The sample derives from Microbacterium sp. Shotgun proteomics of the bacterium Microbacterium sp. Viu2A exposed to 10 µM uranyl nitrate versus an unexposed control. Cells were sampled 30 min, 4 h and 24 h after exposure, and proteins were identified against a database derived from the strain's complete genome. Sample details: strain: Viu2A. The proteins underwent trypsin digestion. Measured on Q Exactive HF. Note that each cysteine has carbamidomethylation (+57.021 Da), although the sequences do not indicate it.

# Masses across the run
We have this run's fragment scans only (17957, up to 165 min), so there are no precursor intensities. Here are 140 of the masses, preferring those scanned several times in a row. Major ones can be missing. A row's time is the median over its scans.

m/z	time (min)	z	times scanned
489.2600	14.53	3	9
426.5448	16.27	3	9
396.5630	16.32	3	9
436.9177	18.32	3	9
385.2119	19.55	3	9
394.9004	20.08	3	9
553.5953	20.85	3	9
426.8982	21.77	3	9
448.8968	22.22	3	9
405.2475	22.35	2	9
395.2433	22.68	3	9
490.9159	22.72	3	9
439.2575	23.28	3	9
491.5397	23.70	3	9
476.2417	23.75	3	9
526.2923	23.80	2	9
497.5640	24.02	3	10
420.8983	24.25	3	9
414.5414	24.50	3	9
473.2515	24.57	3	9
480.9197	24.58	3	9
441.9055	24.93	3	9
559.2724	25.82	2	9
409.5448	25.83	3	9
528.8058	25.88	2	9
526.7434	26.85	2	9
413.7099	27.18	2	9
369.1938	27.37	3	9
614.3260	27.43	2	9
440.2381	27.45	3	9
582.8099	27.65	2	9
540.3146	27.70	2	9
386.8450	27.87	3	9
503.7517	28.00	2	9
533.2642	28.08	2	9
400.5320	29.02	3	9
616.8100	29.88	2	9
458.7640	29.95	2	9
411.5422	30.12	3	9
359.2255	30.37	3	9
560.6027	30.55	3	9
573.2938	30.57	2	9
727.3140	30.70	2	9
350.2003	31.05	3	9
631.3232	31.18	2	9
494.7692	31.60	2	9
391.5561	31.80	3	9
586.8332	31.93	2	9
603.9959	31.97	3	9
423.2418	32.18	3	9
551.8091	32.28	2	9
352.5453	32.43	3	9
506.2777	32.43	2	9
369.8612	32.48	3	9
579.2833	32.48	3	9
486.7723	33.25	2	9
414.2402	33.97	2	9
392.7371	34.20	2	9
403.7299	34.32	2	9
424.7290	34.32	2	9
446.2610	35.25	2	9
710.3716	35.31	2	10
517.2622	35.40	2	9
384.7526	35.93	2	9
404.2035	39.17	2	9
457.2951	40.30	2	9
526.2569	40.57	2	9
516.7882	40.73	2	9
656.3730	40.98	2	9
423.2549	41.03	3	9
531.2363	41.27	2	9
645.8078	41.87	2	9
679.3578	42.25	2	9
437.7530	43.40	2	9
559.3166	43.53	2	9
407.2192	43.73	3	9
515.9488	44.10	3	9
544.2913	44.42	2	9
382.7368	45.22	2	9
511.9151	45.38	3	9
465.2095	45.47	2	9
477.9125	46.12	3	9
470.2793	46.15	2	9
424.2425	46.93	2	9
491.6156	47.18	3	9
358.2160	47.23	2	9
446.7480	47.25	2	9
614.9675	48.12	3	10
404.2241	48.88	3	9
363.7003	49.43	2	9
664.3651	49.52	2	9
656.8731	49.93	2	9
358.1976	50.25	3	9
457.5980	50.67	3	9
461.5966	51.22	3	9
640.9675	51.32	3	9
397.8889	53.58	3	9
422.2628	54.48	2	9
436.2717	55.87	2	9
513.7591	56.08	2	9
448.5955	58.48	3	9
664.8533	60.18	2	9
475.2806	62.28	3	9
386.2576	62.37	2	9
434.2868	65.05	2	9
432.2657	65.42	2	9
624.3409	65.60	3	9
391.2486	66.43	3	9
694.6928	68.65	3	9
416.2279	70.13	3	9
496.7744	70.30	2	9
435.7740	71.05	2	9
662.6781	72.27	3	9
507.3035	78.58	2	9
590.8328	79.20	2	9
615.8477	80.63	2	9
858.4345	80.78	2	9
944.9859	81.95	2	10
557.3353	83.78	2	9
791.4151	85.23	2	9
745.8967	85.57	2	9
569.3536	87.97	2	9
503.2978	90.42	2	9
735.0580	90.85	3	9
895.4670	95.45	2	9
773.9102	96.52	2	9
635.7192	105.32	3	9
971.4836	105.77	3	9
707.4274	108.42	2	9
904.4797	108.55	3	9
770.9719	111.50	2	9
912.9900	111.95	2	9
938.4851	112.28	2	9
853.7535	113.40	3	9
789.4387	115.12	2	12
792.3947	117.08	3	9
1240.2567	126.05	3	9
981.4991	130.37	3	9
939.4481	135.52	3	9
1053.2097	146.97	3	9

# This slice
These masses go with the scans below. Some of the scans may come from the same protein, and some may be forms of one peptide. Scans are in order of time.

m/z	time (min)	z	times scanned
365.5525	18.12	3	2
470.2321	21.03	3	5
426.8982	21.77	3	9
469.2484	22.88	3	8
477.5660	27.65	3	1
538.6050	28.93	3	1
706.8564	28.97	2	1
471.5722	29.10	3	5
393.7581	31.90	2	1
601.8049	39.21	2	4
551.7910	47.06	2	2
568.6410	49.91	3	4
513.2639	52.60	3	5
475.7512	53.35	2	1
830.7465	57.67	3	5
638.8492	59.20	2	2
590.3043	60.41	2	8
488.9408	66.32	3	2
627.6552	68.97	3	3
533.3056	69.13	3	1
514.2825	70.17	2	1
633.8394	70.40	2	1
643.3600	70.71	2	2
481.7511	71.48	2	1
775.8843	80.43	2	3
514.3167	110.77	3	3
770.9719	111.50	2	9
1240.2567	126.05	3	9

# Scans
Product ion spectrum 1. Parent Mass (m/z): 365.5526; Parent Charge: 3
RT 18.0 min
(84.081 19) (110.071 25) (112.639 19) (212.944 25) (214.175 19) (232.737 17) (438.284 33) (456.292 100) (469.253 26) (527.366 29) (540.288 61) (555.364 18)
Ion assignments:
| m/z | ion |
|---|---|
| 469.253 | y5 |
| 540.288 | y6 +A |
| 456.292 | b4 |
| 555.364 | b5 +V |
| 438.284 | b4-H2O |
| 527.366 | a5 |
| 84.081 | immonium K-NH3 |
| 110.071 | immonium H |
Proposed sequence: RLVSVAGAHGK
ID confidence: good, 90%
Lower-ranked matches: none close
From: UDP-N-acetylmuramate--L-alanine ligase (murC, A0AAD3X627, Microbacterium maritypicum)

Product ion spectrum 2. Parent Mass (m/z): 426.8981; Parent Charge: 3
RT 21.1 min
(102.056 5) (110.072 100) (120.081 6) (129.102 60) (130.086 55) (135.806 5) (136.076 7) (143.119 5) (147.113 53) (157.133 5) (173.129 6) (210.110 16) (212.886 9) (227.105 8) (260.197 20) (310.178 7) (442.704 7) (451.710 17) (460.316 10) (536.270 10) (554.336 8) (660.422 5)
Ion assignments: none made
Proposed sequence: unknown

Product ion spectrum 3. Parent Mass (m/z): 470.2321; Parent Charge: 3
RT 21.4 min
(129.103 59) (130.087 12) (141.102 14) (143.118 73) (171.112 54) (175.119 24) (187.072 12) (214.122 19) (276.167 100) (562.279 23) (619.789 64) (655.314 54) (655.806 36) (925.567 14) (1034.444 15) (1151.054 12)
Ion assignments:
| m/z | ion |
|---|---|
| 175.119 | y1 +R |
| 276.167 | y2 +T |
| 562.279 | y9++ |
| 619.789 | y10++ +D |
| 655.314 | y11++ +A |
| 171.112 | b2 +VA |
| 143.118 | a2 |
| 187.072 | int. AD |
Proposed sequence: VADAQRYEAETR
ID confidence: good, 90%
Lower-ranked matches: none close
From: Flotillin (MLI01_29580, A0A4Y4BDU8, Microbacterium maritypicum)

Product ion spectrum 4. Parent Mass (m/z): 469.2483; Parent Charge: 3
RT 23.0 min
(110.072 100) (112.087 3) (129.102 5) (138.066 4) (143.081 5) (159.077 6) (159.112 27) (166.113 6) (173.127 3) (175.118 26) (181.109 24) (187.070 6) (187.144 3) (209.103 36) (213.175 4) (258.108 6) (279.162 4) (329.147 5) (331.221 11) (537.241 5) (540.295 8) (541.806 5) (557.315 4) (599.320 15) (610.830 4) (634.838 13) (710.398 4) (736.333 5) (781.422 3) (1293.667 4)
Ion assignments:
| m/z | ion |
|---|---|
| 175.118 | y1 +R |
| 331.221 | y2 +R |
| 166.113 | y2++ |
| 557.315 | y4 +PE |
| 279.162 | y4++ |
| 541.806 | y11++ |
| 599.320 | y12++ +D |
| 634.838 | y13++ +A |
| 209.103 | b2 +HA |
| 537.241 | b6 |
| 736.333 | b9 +AAG |
| 710.398 | y6-NH3 |
| 181.109 | a2 |
| 143.081 | int. AA |
| 159.077 | int. AD-CO |
| 187.070 | int. AD |
| 258.108 | int. ADA |
| 329.147 | int. ADAA |
| 110.072 | immonium H |
| 112.087 | immonium R-NH3 |
Proposed sequence: HADAAAAAGLPERR
ID confidence: firm, 99%
Lower-ranked matches: none close
From: Glycosyl transferase (MLI01_17110, A0A4Y4B5A6, Microbacterium maritypicum)

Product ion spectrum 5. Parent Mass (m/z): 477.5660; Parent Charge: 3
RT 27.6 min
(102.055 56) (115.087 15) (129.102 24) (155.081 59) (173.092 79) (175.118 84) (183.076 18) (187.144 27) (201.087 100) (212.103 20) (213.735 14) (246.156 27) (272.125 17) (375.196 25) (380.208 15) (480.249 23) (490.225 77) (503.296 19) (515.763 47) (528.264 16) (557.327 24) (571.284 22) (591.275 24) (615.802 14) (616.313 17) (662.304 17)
Ion assignments:
| m/z | ion |
|---|---|
| 175.118 | y1 +R |
| 380.208 | y6++ |
| 480.249 | y8++ +AE |
| 515.763 | y9++ +A |
| 615.802 | y11++ +AE |
| 201.087 | b2 +EA |
| 272.125 | b3 +A |
| 571.284 | b11++ |
| 183.076 | b2-H2O |
| 102.055 | a1 |
| 173.092 | a2 |
Proposed sequence: EAAEAAEAERIDR
ID confidence: firm, 99%
Lower-ranked matches: none close
From: SbsA Ig-like domain-containing protein (MLI01_21550, A0A4Y4BA20, Microbacterium maritypicum)
Probable co-eluting peptide: KTLVDPNATDEAR, 3+, precursor 477.25. Ions: y2 246.156, y3 375.196, y4 490.225, b5 557.327, y5 591.275

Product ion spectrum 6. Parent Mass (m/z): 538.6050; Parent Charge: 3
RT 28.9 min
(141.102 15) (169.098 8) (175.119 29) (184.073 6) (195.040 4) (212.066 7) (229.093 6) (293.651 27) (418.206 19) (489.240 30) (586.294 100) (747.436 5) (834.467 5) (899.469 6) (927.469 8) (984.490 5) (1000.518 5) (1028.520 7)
Ion assignments:
| m/z | ion |
|---|---|
| 175.119 | y1 +R |
| 418.206 | y4 +GAD |
| 489.240 | y5 +A |
| 586.294 | y6 +P |
| 293.651 | y6++ |
| 229.093 | b2 +NN |
| 927.469 | b8 |
| 1028.520 | b9 +T |
| 212.066 | b2-NH3 |
| 899.469 | a8 |
| 1000.518 | a9 |
| 141.102 | int. PA-CO |
| 169.098 | int. PA |
Proposed sequence: NNENRVSLTPAGADR
ID confidence: good, 90%
Lower-ranked matches: none close
From: Alanine dehydrogenase (ald, A0AAJ5V9D9, Microbacterium maritypicum)

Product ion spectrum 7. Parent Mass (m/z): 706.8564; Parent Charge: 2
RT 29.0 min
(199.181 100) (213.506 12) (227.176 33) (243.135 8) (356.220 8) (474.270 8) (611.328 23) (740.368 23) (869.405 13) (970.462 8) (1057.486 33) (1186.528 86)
Ion assignments:
| m/z | ion |
|---|---|
| 474.270 | y4 |
| 611.328 | y5 +H |
| 740.368 | y6 +E |
| 869.405 | y7 +E |
| 970.462 | y8 +T |
| 1057.486 | y9 +S |
| 1186.528 | y10 +E |
| 227.176 | b2 +II |
| 356.220 | b3 +E |
| 199.181 | a2 |
| 243.135 | int. IE |
Proposed sequence: IIESTEEHGLER
ID confidence: firm, 99%
Lower-ranked matches: none close
From: Pyruvate kinase (pyk, A0AAD4A091, Microbacterium maritypicum)

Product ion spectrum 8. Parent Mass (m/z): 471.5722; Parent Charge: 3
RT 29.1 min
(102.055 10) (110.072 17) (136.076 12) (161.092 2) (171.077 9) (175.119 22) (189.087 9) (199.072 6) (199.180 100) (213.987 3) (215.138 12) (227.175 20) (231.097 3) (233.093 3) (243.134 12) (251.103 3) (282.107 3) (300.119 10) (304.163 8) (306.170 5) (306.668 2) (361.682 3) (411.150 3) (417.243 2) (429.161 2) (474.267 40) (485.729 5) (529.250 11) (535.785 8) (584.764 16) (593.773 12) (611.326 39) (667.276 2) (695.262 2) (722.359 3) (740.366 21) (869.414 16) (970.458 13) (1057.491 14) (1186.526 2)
The same neutral mass as scan 7, at another charge and at about the same time. Recurring here: scan 7's b2, y4, y5, y6, y7, y8, y9 and y10.
Ion assignments:
| m/z | ion |
|---|---|
| 175.119 | y1 +R |
| 304.163 | y2 +E |
| 417.243 | y3 +L |
| 474.267 | y4 +G |
| 611.326 | y5 +H |
| 306.170 | y5++ |
| 740.366 | y6 +E |
| 869.414 | y7 +E |
| 970.458 | y8 +T |
| 485.729 | y8++ |
| 1057.491 | y9 +S |
| 529.250 | y9++ |
| 1186.526 | y10 +E |
| 593.773 | y10++ |
| 227.175 | b2 +II |
| 722.359 | y6-H2O |
| 361.682 | y6-H2O++ |
| 584.764 | y10-H2O++ |
| 199.180 | a2 |
| 161.092 | int. ST-CO |
| 171.077 | int. ST-H2O |
| 189.087 | int. ST |
| 215.138 | int. IE-CO |
| 231.097 | int. TE |
| 243.134 | int. IE |
| 102.055 | immonium E |
| 110.072 | immonium H |
Proposed sequence: IIESTEEHGLER
ID confidence: firm, 99%
Lower-ranked matches: none close
From: Pyruvate kinase (pyk, A0AAD4A091, Microbacterium maritypicum)

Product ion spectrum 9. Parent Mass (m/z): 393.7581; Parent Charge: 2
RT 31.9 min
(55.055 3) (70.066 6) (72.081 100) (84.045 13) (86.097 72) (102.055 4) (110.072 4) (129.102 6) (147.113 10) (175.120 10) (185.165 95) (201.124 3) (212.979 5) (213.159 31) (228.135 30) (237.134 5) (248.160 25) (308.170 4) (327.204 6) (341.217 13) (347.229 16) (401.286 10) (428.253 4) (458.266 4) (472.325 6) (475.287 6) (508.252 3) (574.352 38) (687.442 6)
Ion assignments:
| m/z | ion |
|---|---|
| 147.113 | y1 +K |
| 248.160 | y2 +T |
| 347.229 | y3 +V |
| 475.287 | y4 +Q |
| 574.352 | y5 +V |
| 687.442 | y6 +L |
| 213.159 | b2 +VL |
| 129.102 | y1-H2O |
| 185.165 | a2 |
| 201.124 | int. VT |
| 228.135 | int. VQ |
| 327.204 | int. VQV |
| 341.217 | int. LVQ |
| 428.253 | int. VQVT |
| 72.081 | immonium V |
| 84.045 | immonium Q-NH3 |
| 86.097 | immonium L/I |
Proposed sequence: VLVQVTK
ID confidence: firm, 99%
Lower-ranked matches: none close
From: Ribonuclease E (F6W70_09845, A0AAD3X5V5, Microbacterium maritypicum)

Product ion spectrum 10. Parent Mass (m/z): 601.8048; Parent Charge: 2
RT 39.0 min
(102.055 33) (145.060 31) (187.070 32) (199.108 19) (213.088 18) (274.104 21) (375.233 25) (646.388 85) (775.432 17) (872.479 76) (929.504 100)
Ion assignments:
| m/z | ion |
|---|---|
| 375.233 | y3 +TVR |
| 646.388 | y6 +GTL |
| 775.432 | y7 +E |
| 872.479 | y8 +P |
| 929.504 | y9 +G |
| 145.060 | b2 +SG |
| 274.104 | b3 +E |
| 187.070 | int. GE |
| 102.055 | immonium E |
Proposed sequence: SGEGPEGTLTVR
ID confidence: firm, 99%
Lower-ranked matches: none close
From: Beta-ketoacyl-ACP reductase (NMQ05_08155, A0ACD4BAD6, Microbacterium maritypicum)

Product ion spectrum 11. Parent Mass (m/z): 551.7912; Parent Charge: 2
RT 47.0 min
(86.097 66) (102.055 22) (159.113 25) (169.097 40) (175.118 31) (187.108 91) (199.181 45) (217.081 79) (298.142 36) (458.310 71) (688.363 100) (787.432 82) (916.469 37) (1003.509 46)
Ion assignments:
| m/z | ion |
|---|---|
| 175.118 | y1 +R |
| 458.310 | y4 +ALV |
| 688.363 | y6 +DD |
| 787.432 | y7 +V |
| 916.469 | y8 +E |
| 1003.509 | y9 +S |
| 187.108 | b2 +VS |
| 169.097 | b2-H2O |
| 298.142 | b3-H2O |
| 159.113 | a2 |
| 217.081 | int. SE |
| 86.097 | immonium L/I |
| 102.055 | immonium E |
Proposed sequence: VSEVDDALVR
ID confidence: firm, 99%
Lower-ranked matches: none close
From: AAA family ATPase (MLI01_05910, A0A4Y4B258, Microbacterium maritypicum)

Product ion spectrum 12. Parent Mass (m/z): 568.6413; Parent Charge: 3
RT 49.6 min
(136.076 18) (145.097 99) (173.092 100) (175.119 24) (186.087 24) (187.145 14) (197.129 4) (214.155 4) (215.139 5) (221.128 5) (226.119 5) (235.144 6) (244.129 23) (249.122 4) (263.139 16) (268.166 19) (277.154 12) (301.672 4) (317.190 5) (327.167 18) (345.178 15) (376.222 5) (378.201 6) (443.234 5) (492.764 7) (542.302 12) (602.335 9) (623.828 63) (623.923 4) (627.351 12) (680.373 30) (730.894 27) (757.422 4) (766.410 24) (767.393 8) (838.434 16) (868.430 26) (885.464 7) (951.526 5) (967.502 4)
Ion assignments:
| m/z | ion |
|---|---|
| 175.119 | y1 +R |
| 317.190 | y3 +AA |
| 602.335 | y5 +RE |
| 301.672 | y5++ |
| 885.464 | y8 +PAD |
| 443.234 | y8++ |
| 492.764 | y9++ +V |
| 542.302 | y10++ +V |
| 623.828 | y11++ +Y |
| 680.373 | y12++ +L |
| 730.894 | y13++ +T |
| 766.410 | y14++ +A |
| 173.092 | b2 +TA |
| 244.129 | b3 +A |
| 345.178 | b4 +T |
| 868.430 | y8-NH3 |
| 967.502 | y9-NH3 |
| 757.422 | y14-H2O++ |
| 226.119 | b3-H2O |
| 327.167 | b4-H2O |
| 145.097 | a2 |
| 187.145 | int. TL-CO |
| 197.129 | int. VP |
| 215.139 | int. TL |
| 235.144 | int. YV-CO |
| 263.139 | int. YV |
| 268.166 | int. VPA |
| 277.154 | int. LY |
| 376.222 | int. LYV |
| 378.201 | int. TLY |
| 136.076 | immonium Y |
Proposed sequence: TAATLYVVPADREAAR
ID confidence: firm, 99%
Lower-ranked matches: none close
From: Aminopeptidase N (pepN, A0AAD4A065, Microbacterium maritypicum)

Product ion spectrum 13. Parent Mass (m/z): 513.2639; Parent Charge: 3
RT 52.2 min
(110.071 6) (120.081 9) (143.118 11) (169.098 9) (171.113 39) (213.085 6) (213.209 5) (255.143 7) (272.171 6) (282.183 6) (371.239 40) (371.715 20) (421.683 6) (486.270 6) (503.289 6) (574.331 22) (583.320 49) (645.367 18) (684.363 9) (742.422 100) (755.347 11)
Ion assignments:
| m/z | ion |
|---|---|
| 272.171 | y2 +PR |
| 371.239 | y3 +V |
| 486.270 | y4 +D |
| 583.320 | y5 +P |
| 684.363 | y6 +T |
| 755.347 | b6 |
| 255.143 | y2-NH3 |
| 110.071 | immonium H |
| 120.081 | immonium F |
Proposed sequence: LDHFNQVTPDVPR
ID confidence: firm, 99%
Lower-ranked matches: none close
From: 3,4-dihydroxyphenylacetate 2,3-dioxygenase (hpaD, A0ACD4B909, Microbacterium maritypicum)

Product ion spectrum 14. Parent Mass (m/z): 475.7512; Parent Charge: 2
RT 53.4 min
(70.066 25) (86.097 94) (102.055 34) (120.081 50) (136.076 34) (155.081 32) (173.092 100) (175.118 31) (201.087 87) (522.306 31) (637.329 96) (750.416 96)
Ion assignments:
| m/z | ion |
|---|---|
| 175.118 | y1 +R |
| 522.306 | y4 +AIY |
| 637.329 | y5 +D |
| 750.416 | y6 +L |
| 201.087 | b2 +AE |
| 173.092 | a2 |
| 86.097 | immonium L/I |
| 102.055 | immonium E |
| 136.076 | immonium Y |
Proposed sequence: AELDAIYR
ID confidence: firm, 99%
Lower-ranked matches: none close
From: Sulfurtransferase (F6W70_08780, A0A4Y4B5P2, Microbacterium maritypicum)

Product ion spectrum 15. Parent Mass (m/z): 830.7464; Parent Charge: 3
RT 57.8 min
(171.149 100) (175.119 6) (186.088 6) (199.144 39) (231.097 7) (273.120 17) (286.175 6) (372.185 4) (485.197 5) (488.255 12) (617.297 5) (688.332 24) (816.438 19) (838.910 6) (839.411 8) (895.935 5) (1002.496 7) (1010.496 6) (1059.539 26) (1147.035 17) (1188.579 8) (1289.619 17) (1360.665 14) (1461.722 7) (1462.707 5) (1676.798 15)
Ion assignments:
| m/z | ion |
|---|---|
| 175.119 | y1 +R |
| 488.255 | y4 +NAQ |
| 617.297 | y5 +E |
| 688.332 | y6 +A |
| 816.438 | y7 +K |
| 1002.496 | y8 +W |
| 1059.539 | y9 +G |
| 1188.579 | y10 +E |
| 1289.619 | y11 +T |
| 1360.665 | y12 +A |
| 1461.722 | y13 +T |
| 1676.798 | y15 +SQ |
| 838.910 | y15++ |
| 1010.496 | y18++ +TEI |
| 199.144 | b2 +VV |
| 286.175 | b3 +S |
| 171.149 | a2 |
| 186.088 | int. GQ |
| 231.097 | int. TE |
| 273.120 | int. SGQ |
| 372.185 | int. VSGQ |
| 839.411 | y15++ isotope |
Proposed sequence: VVSGQTEISQTATEGWKAENAQR
ID confidence: firm, 99%
Lower-ranked matches: none close
From: Sugar ABC transporter substrate-binding protein (xylF, A0A4Y4BA09, Microbacterium maritypicum)

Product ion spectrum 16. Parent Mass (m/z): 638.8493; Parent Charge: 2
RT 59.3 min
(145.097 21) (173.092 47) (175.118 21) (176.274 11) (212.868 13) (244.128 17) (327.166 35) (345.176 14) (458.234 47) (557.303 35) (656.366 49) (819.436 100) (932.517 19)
Relative to scan 12, the neutral mass is about 427.22 Da lighter. Shared peaks include that scan's b2, b3, b4 and y1. Shifted by that mass: that scan's y8 to 458.234 (y4 here).
Ion assignments:
| m/z | ion |
|---|---|
| 175.118 | y1 +R |
| 458.234 | y4 +PAD |
| 557.303 | y5 +V |
| 656.366 | y6 +V |
| 819.436 | y7 +Y |
| 932.517 | y8 +L |
| 173.092 | b2 +TA |
| 244.128 | b3 +A |
| 345.176 | b4 +T |
| 327.166 | b4-H2O |
| 145.097 | a2 |
Proposed sequence: TAATLYVVPADR
ID confidence: firm, 99%
Lower-ranked matches: none close
From: Aminopeptidase N (pepN, A0AAD4A065, Microbacterium maritypicum)

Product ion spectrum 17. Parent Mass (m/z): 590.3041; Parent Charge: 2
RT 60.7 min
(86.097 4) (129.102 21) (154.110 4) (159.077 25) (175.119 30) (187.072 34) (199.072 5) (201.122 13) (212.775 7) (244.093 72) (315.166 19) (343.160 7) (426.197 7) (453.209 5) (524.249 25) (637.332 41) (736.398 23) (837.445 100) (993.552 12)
Ion assignments:
| m/z | ion |
|---|---|
| 175.119 | y1 +R |
| 453.209 | y3 +YD |
| 524.249 | y4 +A |
| 637.332 | y5 +I |
| 736.398 | y6 +V |
| 837.445 | y7 +T |
| 187.072 | b2 +DA |
| 244.093 | b3 +G |
| 343.160 | b4 +V |
| 426.197 | b5-H2O |
| 159.077 | a2 |
| 315.166 | a4 |
| 201.122 | int. VT |
| 86.097 | immonium L/I |
Proposed sequence: DAGVTVIAYDR
ID confidence: firm, 99%
Lower-ranked matches: none close
From: Sugar ABC transporter substrate-binding protein (xylF, A0A4Y4BA09, Microbacterium maritypicum)

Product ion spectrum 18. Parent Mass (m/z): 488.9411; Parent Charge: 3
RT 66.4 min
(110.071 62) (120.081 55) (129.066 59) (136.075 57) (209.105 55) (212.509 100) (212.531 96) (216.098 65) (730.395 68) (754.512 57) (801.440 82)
Ion assignments:
| m/z | ion |
|---|---|
| 730.395 | y6 |
| 801.440 | y7 +A |
| 216.098 | b2 +TN |
| 110.071 | immonium H |
Proposed sequence: TNVLVHAGAIWQR
ID confidence: good, 90%
Lower-ranked matches: none close
From: 3-isopropylmalate dehydrogenase (leuB, A0AAD4A025, Microbacterium maritypicum)

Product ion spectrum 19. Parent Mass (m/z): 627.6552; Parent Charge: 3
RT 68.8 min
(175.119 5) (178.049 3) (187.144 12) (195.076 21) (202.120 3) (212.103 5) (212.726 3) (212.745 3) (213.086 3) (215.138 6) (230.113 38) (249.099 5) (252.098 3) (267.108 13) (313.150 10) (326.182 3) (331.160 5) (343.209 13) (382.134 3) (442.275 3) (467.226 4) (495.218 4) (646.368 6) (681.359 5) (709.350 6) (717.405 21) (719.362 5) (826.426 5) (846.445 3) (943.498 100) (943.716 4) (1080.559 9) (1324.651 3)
Ion assignments:
| m/z | ion |
|---|---|
| 175.119 | y1 +R |
| 343.209 | y3 +PA |
| 442.275 | y4 +V |
| 646.368 | y6 +GF |
| 717.405 | y7 +A |
| 846.445 | y8 +E |
| 943.498 | y9 +P |
| 1080.559 | y10 +H |
| 719.362 | y13++ +LDE |
| 826.426 | y15++ +TL |
| 230.113 | b2 +TQ |
| 331.160 | b3 +T |
| 326.182 | y3-NH3 |
| 212.103 | b2-H2O |
| 213.086 | b2-NH3 |
| 313.150 | b3-H2O |
| 202.120 | a2 |
| 187.144 | int. TL-CO |
| 215.138 | int. TL |
| 249.099 | int. EH-H2O |
| 267.108 | int. EH |
| 382.134 | int. DEH |
| 495.218 | int. LDEH |
Proposed sequence: TQTLLDEHPEAGFVPAR
ID confidence: firm, 99%
Lower-ranked matches: none close
From: 6-phosphogluconate dehydrogenase, decarboxylating (gnd, A0A4Y4B400, Microbacterium maritypicum)

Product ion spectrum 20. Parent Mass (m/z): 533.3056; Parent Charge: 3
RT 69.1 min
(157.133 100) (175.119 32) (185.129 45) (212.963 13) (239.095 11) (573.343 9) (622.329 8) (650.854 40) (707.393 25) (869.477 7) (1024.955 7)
Ion assignments:
| m/z | ion |
|---|---|
| 175.119 | y1 +R |
| 573.343 | y4 +RLE |
| 622.329 | y11++ |
| 650.854 | y12++ +G |
| 707.393 | y13++ +L |
| 185.129 | b2 +AL |
| 869.477 | y7-NH3 |
| 157.133 | a2 |
Proposed sequence: ALLGANTAVVDRLER
ID confidence: good, 90%
Lower-ranked matches: none close
From: AAA family ATPase (MLI01_05910, A0A4Y4B258, Microbacterium maritypicum)

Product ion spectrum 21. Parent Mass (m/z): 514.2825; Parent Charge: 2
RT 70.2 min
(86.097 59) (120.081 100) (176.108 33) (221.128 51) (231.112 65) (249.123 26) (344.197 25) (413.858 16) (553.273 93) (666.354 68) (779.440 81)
Ion assignments:
| m/z | ion |
|---|---|
| 553.273 | y4 |
| 666.354 | y5 +L |
| 779.440 | y6 +L |
| 249.123 | b2 +FT |
| 231.112 | b2-H2O |
| 344.197 | b3-H2O |
| 221.128 | a2 |
| 86.097 | immonium L/I |
| 120.081 | immonium F |
Proposed sequence: FTLLYTNR
ID confidence: good, 90%
Lower-ranked matches: none close
From: Phenylacetic acid degradation protein (paaE, A0A4Y4B7K5, Microbacterium maritypicum)

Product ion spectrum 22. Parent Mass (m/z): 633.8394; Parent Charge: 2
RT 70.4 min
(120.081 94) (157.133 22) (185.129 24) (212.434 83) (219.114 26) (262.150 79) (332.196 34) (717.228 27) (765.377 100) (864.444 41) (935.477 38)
Ion assignments:
| m/z | ion |
|---|---|
| 262.150 | y2 +SR |
| 765.377 | y7 |
| 864.444 | y8 +V |
| 935.477 | y9 +A |
| 185.129 | b2 +LA |
| 332.196 | b3 +F |
| 157.133 | a2 |
| 219.114 | int. AF |
| 120.081 | immonium F |
Proposed sequence: LAFAVTSVTDSR
ID confidence: good, 90%
Lower-ranked matches: none close
From: DNA translocase FtsK (PWF71_09565, A0AAJ5SEI1, Microbacterium maritypicum)

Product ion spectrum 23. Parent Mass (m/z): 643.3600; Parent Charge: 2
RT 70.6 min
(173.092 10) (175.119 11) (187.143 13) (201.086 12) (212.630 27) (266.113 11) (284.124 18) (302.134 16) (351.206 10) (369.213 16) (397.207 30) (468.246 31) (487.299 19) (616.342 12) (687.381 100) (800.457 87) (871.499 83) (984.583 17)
Ion assignments:
| m/z | ion |
|---|---|
| 175.119 | y1 +R |
| 487.299 | y5 |
| 616.342 | y6 +E |
| 687.381 | y7 +A |
| 800.457 | y8 +I |
| 871.499 | y9 +A |
| 984.583 | y10 +L |
| 201.086 | b2 +EA |
| 302.134 | b3 +T |
| 284.124 | b3-H2O |
| 397.207 | b4-H2O |
| 468.246 | b5-H2O |
| 173.092 | a2 |
Proposed sequence: EATLAIAEGVGVR
ID confidence: firm, 99%
Lower-ranked matches: none close
From: Carbamoyl phosphate synthase large chain (carB, A0AAJ5VEA5, Microbacterium maritypicum)

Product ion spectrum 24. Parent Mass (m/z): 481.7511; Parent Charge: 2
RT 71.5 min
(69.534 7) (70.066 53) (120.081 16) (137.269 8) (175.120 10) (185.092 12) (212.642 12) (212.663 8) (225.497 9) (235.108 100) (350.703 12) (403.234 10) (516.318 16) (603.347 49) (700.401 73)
Ion assignments:
| m/z | ion |
|---|---|
| 175.120 | y1 +R |
| 403.234 | y3 +VE |
| 516.318 | y4 +L |
| 603.347 | y5 +S |
| 700.401 | y6 +P |
| 350.703 | y6++ |
| 235.108 | a2 |
| 185.092 | int. PS |
| 70.066 | immonium P |
| 120.081 | immonium F |
Proposed sequence: DFPSLVER
ID confidence: firm, 99%
Lower-ranked matches: none close
From: Aminomethyltransferase (gcvT, A0A4Y4B4X4, Microbacterium maritypicum)

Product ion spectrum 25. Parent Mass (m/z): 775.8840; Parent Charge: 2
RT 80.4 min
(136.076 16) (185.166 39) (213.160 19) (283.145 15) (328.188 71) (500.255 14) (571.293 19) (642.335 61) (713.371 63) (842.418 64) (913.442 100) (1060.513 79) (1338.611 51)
Ion assignments:
| m/z | ion |
|---|---|
| 500.255 | y5 |
| 571.293 | y6 +A |
| 642.335 | y7 +A |
| 713.371 | y8 +A |
| 842.418 | y9 +E |
| 913.442 | y10 +A |
| 1060.513 | y11 +F |
| 1338.611 | y13 +DY |
| 213.160 | b2 +VL |
| 328.188 | b3 +D |
| 185.166 | a2 |
| 136.076 | immonium Y |
Proposed sequence: VLDYFAEAAANGPGR
ID confidence: firm, 99%
Lower-ranked matches: none close
From: 3-hydroxybenzoate 4-monooxygenase (F6W70_14600, A0AAD3ZYF2, Microbacterium maritypicum)

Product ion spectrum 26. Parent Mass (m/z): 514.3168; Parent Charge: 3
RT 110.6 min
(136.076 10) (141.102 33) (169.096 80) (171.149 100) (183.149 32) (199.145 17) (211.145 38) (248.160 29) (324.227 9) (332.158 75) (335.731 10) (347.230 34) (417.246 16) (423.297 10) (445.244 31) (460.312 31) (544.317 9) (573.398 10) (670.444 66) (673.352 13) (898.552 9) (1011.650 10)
Ion assignments:
| m/z | ion |
|---|---|
| 248.160 | y2 +TK |
| 347.230 | y3 +V |
| 460.312 | y4 +I |
| 573.398 | y5 +I |
| 670.444 | y6 +P |
| 335.731 | y6++ |
| 898.552 | y8 +LD |
| 1011.650 | y9 +L |
| 199.145 | b2 +VV |
| 171.149 | a2 |
| 141.102 | int. PA-CO |
| 169.096 | int. PA |
| 183.149 | int. PI-CO |
| 211.145 | int. PI |
| 324.227 | int. PII |
| 332.158 | int. PAY |
| 423.297 | int. PIIV |
| 445.244 | int. PAYL |
| 673.352 | int. PAYLLD |
| 136.076 | immonium Y |
Proposed sequence: VVPAYLLDPIIVTK
ID confidence: firm, 99%
Lower-ranked matches: none close
From: Sugar ABC transporter substrate-binding protein (xylF, A0A4Y4BA09, Microbacterium maritypicum)

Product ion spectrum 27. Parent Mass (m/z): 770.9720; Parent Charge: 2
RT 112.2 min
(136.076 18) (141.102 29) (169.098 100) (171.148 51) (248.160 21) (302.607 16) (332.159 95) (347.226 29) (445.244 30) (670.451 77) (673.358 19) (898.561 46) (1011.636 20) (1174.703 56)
The same neutral mass as scan 26, in a different charge state, but 2 min later. Shared peaks include that scan's y2, y3, y6, y8 and y9.
Ion assignments:
| m/z | ion |
|---|---|
| 248.160 | y2 +TK |
| 347.226 | y3 +V |
| 670.451 | y6 +PII |
| 898.561 | y8 +LD |
| 1011.636 | y9 +L |
| 1174.703 | y10 +Y |
| 171.148 | a2 |
| 141.102 | int. PA-CO |
| 169.098 | int. PA |
| 332.159 | int. PAY |
| 445.244 | int. PAYL |
| 673.358 | int. PAYLLD |
| 136.076 | immonium Y |
Proposed sequence: VVPAYLLDPIIVTK
ID confidence: good, 90%
Lower-ranked matches: none close
From: Sugar ABC transporter substrate-binding protein (xylF, A0A4Y4BA09, Microbacterium maritypicum)

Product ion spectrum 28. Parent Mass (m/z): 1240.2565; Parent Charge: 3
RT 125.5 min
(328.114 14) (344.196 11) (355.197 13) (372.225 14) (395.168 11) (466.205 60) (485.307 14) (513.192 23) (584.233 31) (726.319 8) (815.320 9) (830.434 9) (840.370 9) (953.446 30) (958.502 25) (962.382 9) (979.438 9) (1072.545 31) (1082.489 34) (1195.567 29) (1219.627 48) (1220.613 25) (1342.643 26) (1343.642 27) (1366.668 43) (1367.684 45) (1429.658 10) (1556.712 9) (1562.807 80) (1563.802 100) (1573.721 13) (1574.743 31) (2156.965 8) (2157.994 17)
Ion assignments:
| m/z | ion |
|---|---|
| 372.225 | y3 +QPK |
| 485.307 | y4 +L |
| 830.434 | y7 +MDV |
| 958.502 | y9 +GA |
| 1072.545 | y10 +N |
| 1219.627 | y11 +F |
| 1366.668 | y12 +F |
| 1562.807 | y14 +PV |
| 395.168 | b4 |
| 466.205 | b5 +A |
| 726.319 | b7 +PY |
| 840.370 | b8 +N |
| 953.446 | b9 +I |
| 1082.489 | b10 +E |
| 1195.567 | b11 +L |
| 1342.643 | b12 +F |
| 1429.658 | b13 +S |
| 1573.721 | b15 +GS |
| 2156.965 | b21 |
| 355.197 | y3-NH3 |
| 1556.712 | b15-NH3 |
| 328.114 | int. PDD |
| 344.196 | int. PVF |
| 513.192 | int. PDDAN |
| 584.233 | int. PDDANA |
| 1343.642 | b12 isotope |
| 1563.802 | y14 isotope |
Proposed sequence: AGHEAPYNIELFSGSPDDANAPVFFNGAMDVLQPK
ID confidence: firm, 99%
Lower-ranked matches: none close
From: Sugar ABC transporter substrate-binding protein (xylF, A0A4Y4BA09, Microbacterium maritypicum)

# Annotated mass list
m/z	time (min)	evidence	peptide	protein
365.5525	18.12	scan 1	RLVSVAGAHGK	murC
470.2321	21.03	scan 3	VADAQRYEAETR	Flotillin (A0A4Y4BDU8)
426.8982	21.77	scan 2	unassigned	-
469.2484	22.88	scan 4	HADAAAAAGLPERR	Glycosyl transferase (A0A4Y4B5A6)
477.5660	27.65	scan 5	EAAEAAEAERIDR	SbsA Ig-like domain-containing protein (A0A4Y4BA20)
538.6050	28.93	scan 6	NNENRVSLTPAGADR	ald
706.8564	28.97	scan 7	IIESTEEHGLER	pyk
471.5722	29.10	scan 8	IIESTEEHGLER	pyk
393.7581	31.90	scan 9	VLVQVTK	Ribonuclease E (A0AAD3X5V5)
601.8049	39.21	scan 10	SGEGPEGTLTVR	Beta-ketoacyl-ACP reductase (A0ACD4BAD6)
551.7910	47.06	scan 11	VSEVDDALVR	AAA family ATPase (A0A4Y4B258)
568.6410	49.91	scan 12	TAATLYVVPADREAAR	pepN
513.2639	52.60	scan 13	LDHFNQVTPDVPR	hpaD
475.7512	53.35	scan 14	AELDAIYR	Sulfurtransferase (A0A4Y4B5P2)
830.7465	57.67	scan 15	VVSGQTEISQTATEGWKAENAQR	xylF
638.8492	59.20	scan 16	TAATLYVVPADR	pepN
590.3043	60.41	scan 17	DAGVTVIAYDR	xylF
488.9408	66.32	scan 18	TNVLVHAGAIWQR	leuB
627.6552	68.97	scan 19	TQTLLDEHPEAGFVPAR	gnd
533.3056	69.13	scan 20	ALLGANTAVVDRLER	AAA family ATPase (A0A4Y4B258)
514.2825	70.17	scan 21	FTLLYTNR	paaE
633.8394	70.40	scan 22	LAFAVTSVTDSR	DNA translocase FtsK (A0AAJ5SEI1)
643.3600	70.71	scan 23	EATLAIAEGVGVR	carB
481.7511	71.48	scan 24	DFPSLVER	gcvT
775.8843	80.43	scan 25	VLDYFAEAAANGPGR	3-hydroxybenzoate 4-monooxygenase (A0AAD3ZYF2)
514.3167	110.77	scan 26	VVPAYLLDPIIVTK	xylF
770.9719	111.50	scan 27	VVPAYLLDPIIVTK	xylF
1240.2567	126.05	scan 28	AGHEAPYNIELFSGSPDDANAPVFFNGAMDVLQPK	xylF

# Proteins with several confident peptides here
- Scans 11 and 20: 2 peptides of AAA family ATPase (MLI01_05910, A0A4Y4B258, Microbacterium maritypicum). These scans cover residues 383-392 and 729-743 of its 1239 residues.
- Scans 12 and 16: 2 peptides of Aminopeptidase N (pepN, A0AAD4A065, Microbacterium maritypicum). These scans cover residues 611-626 of its 850 residues.
- Scans 15, 17, 26, 27 and 28: 4 peptides of Sugar ABC transporter substrate-binding protein (xylF, A0A4Y4BA09, Microbacterium maritypicum). These scans cover residues 125-135, 170-204, 212-234 and 337-350 of its 371 residues.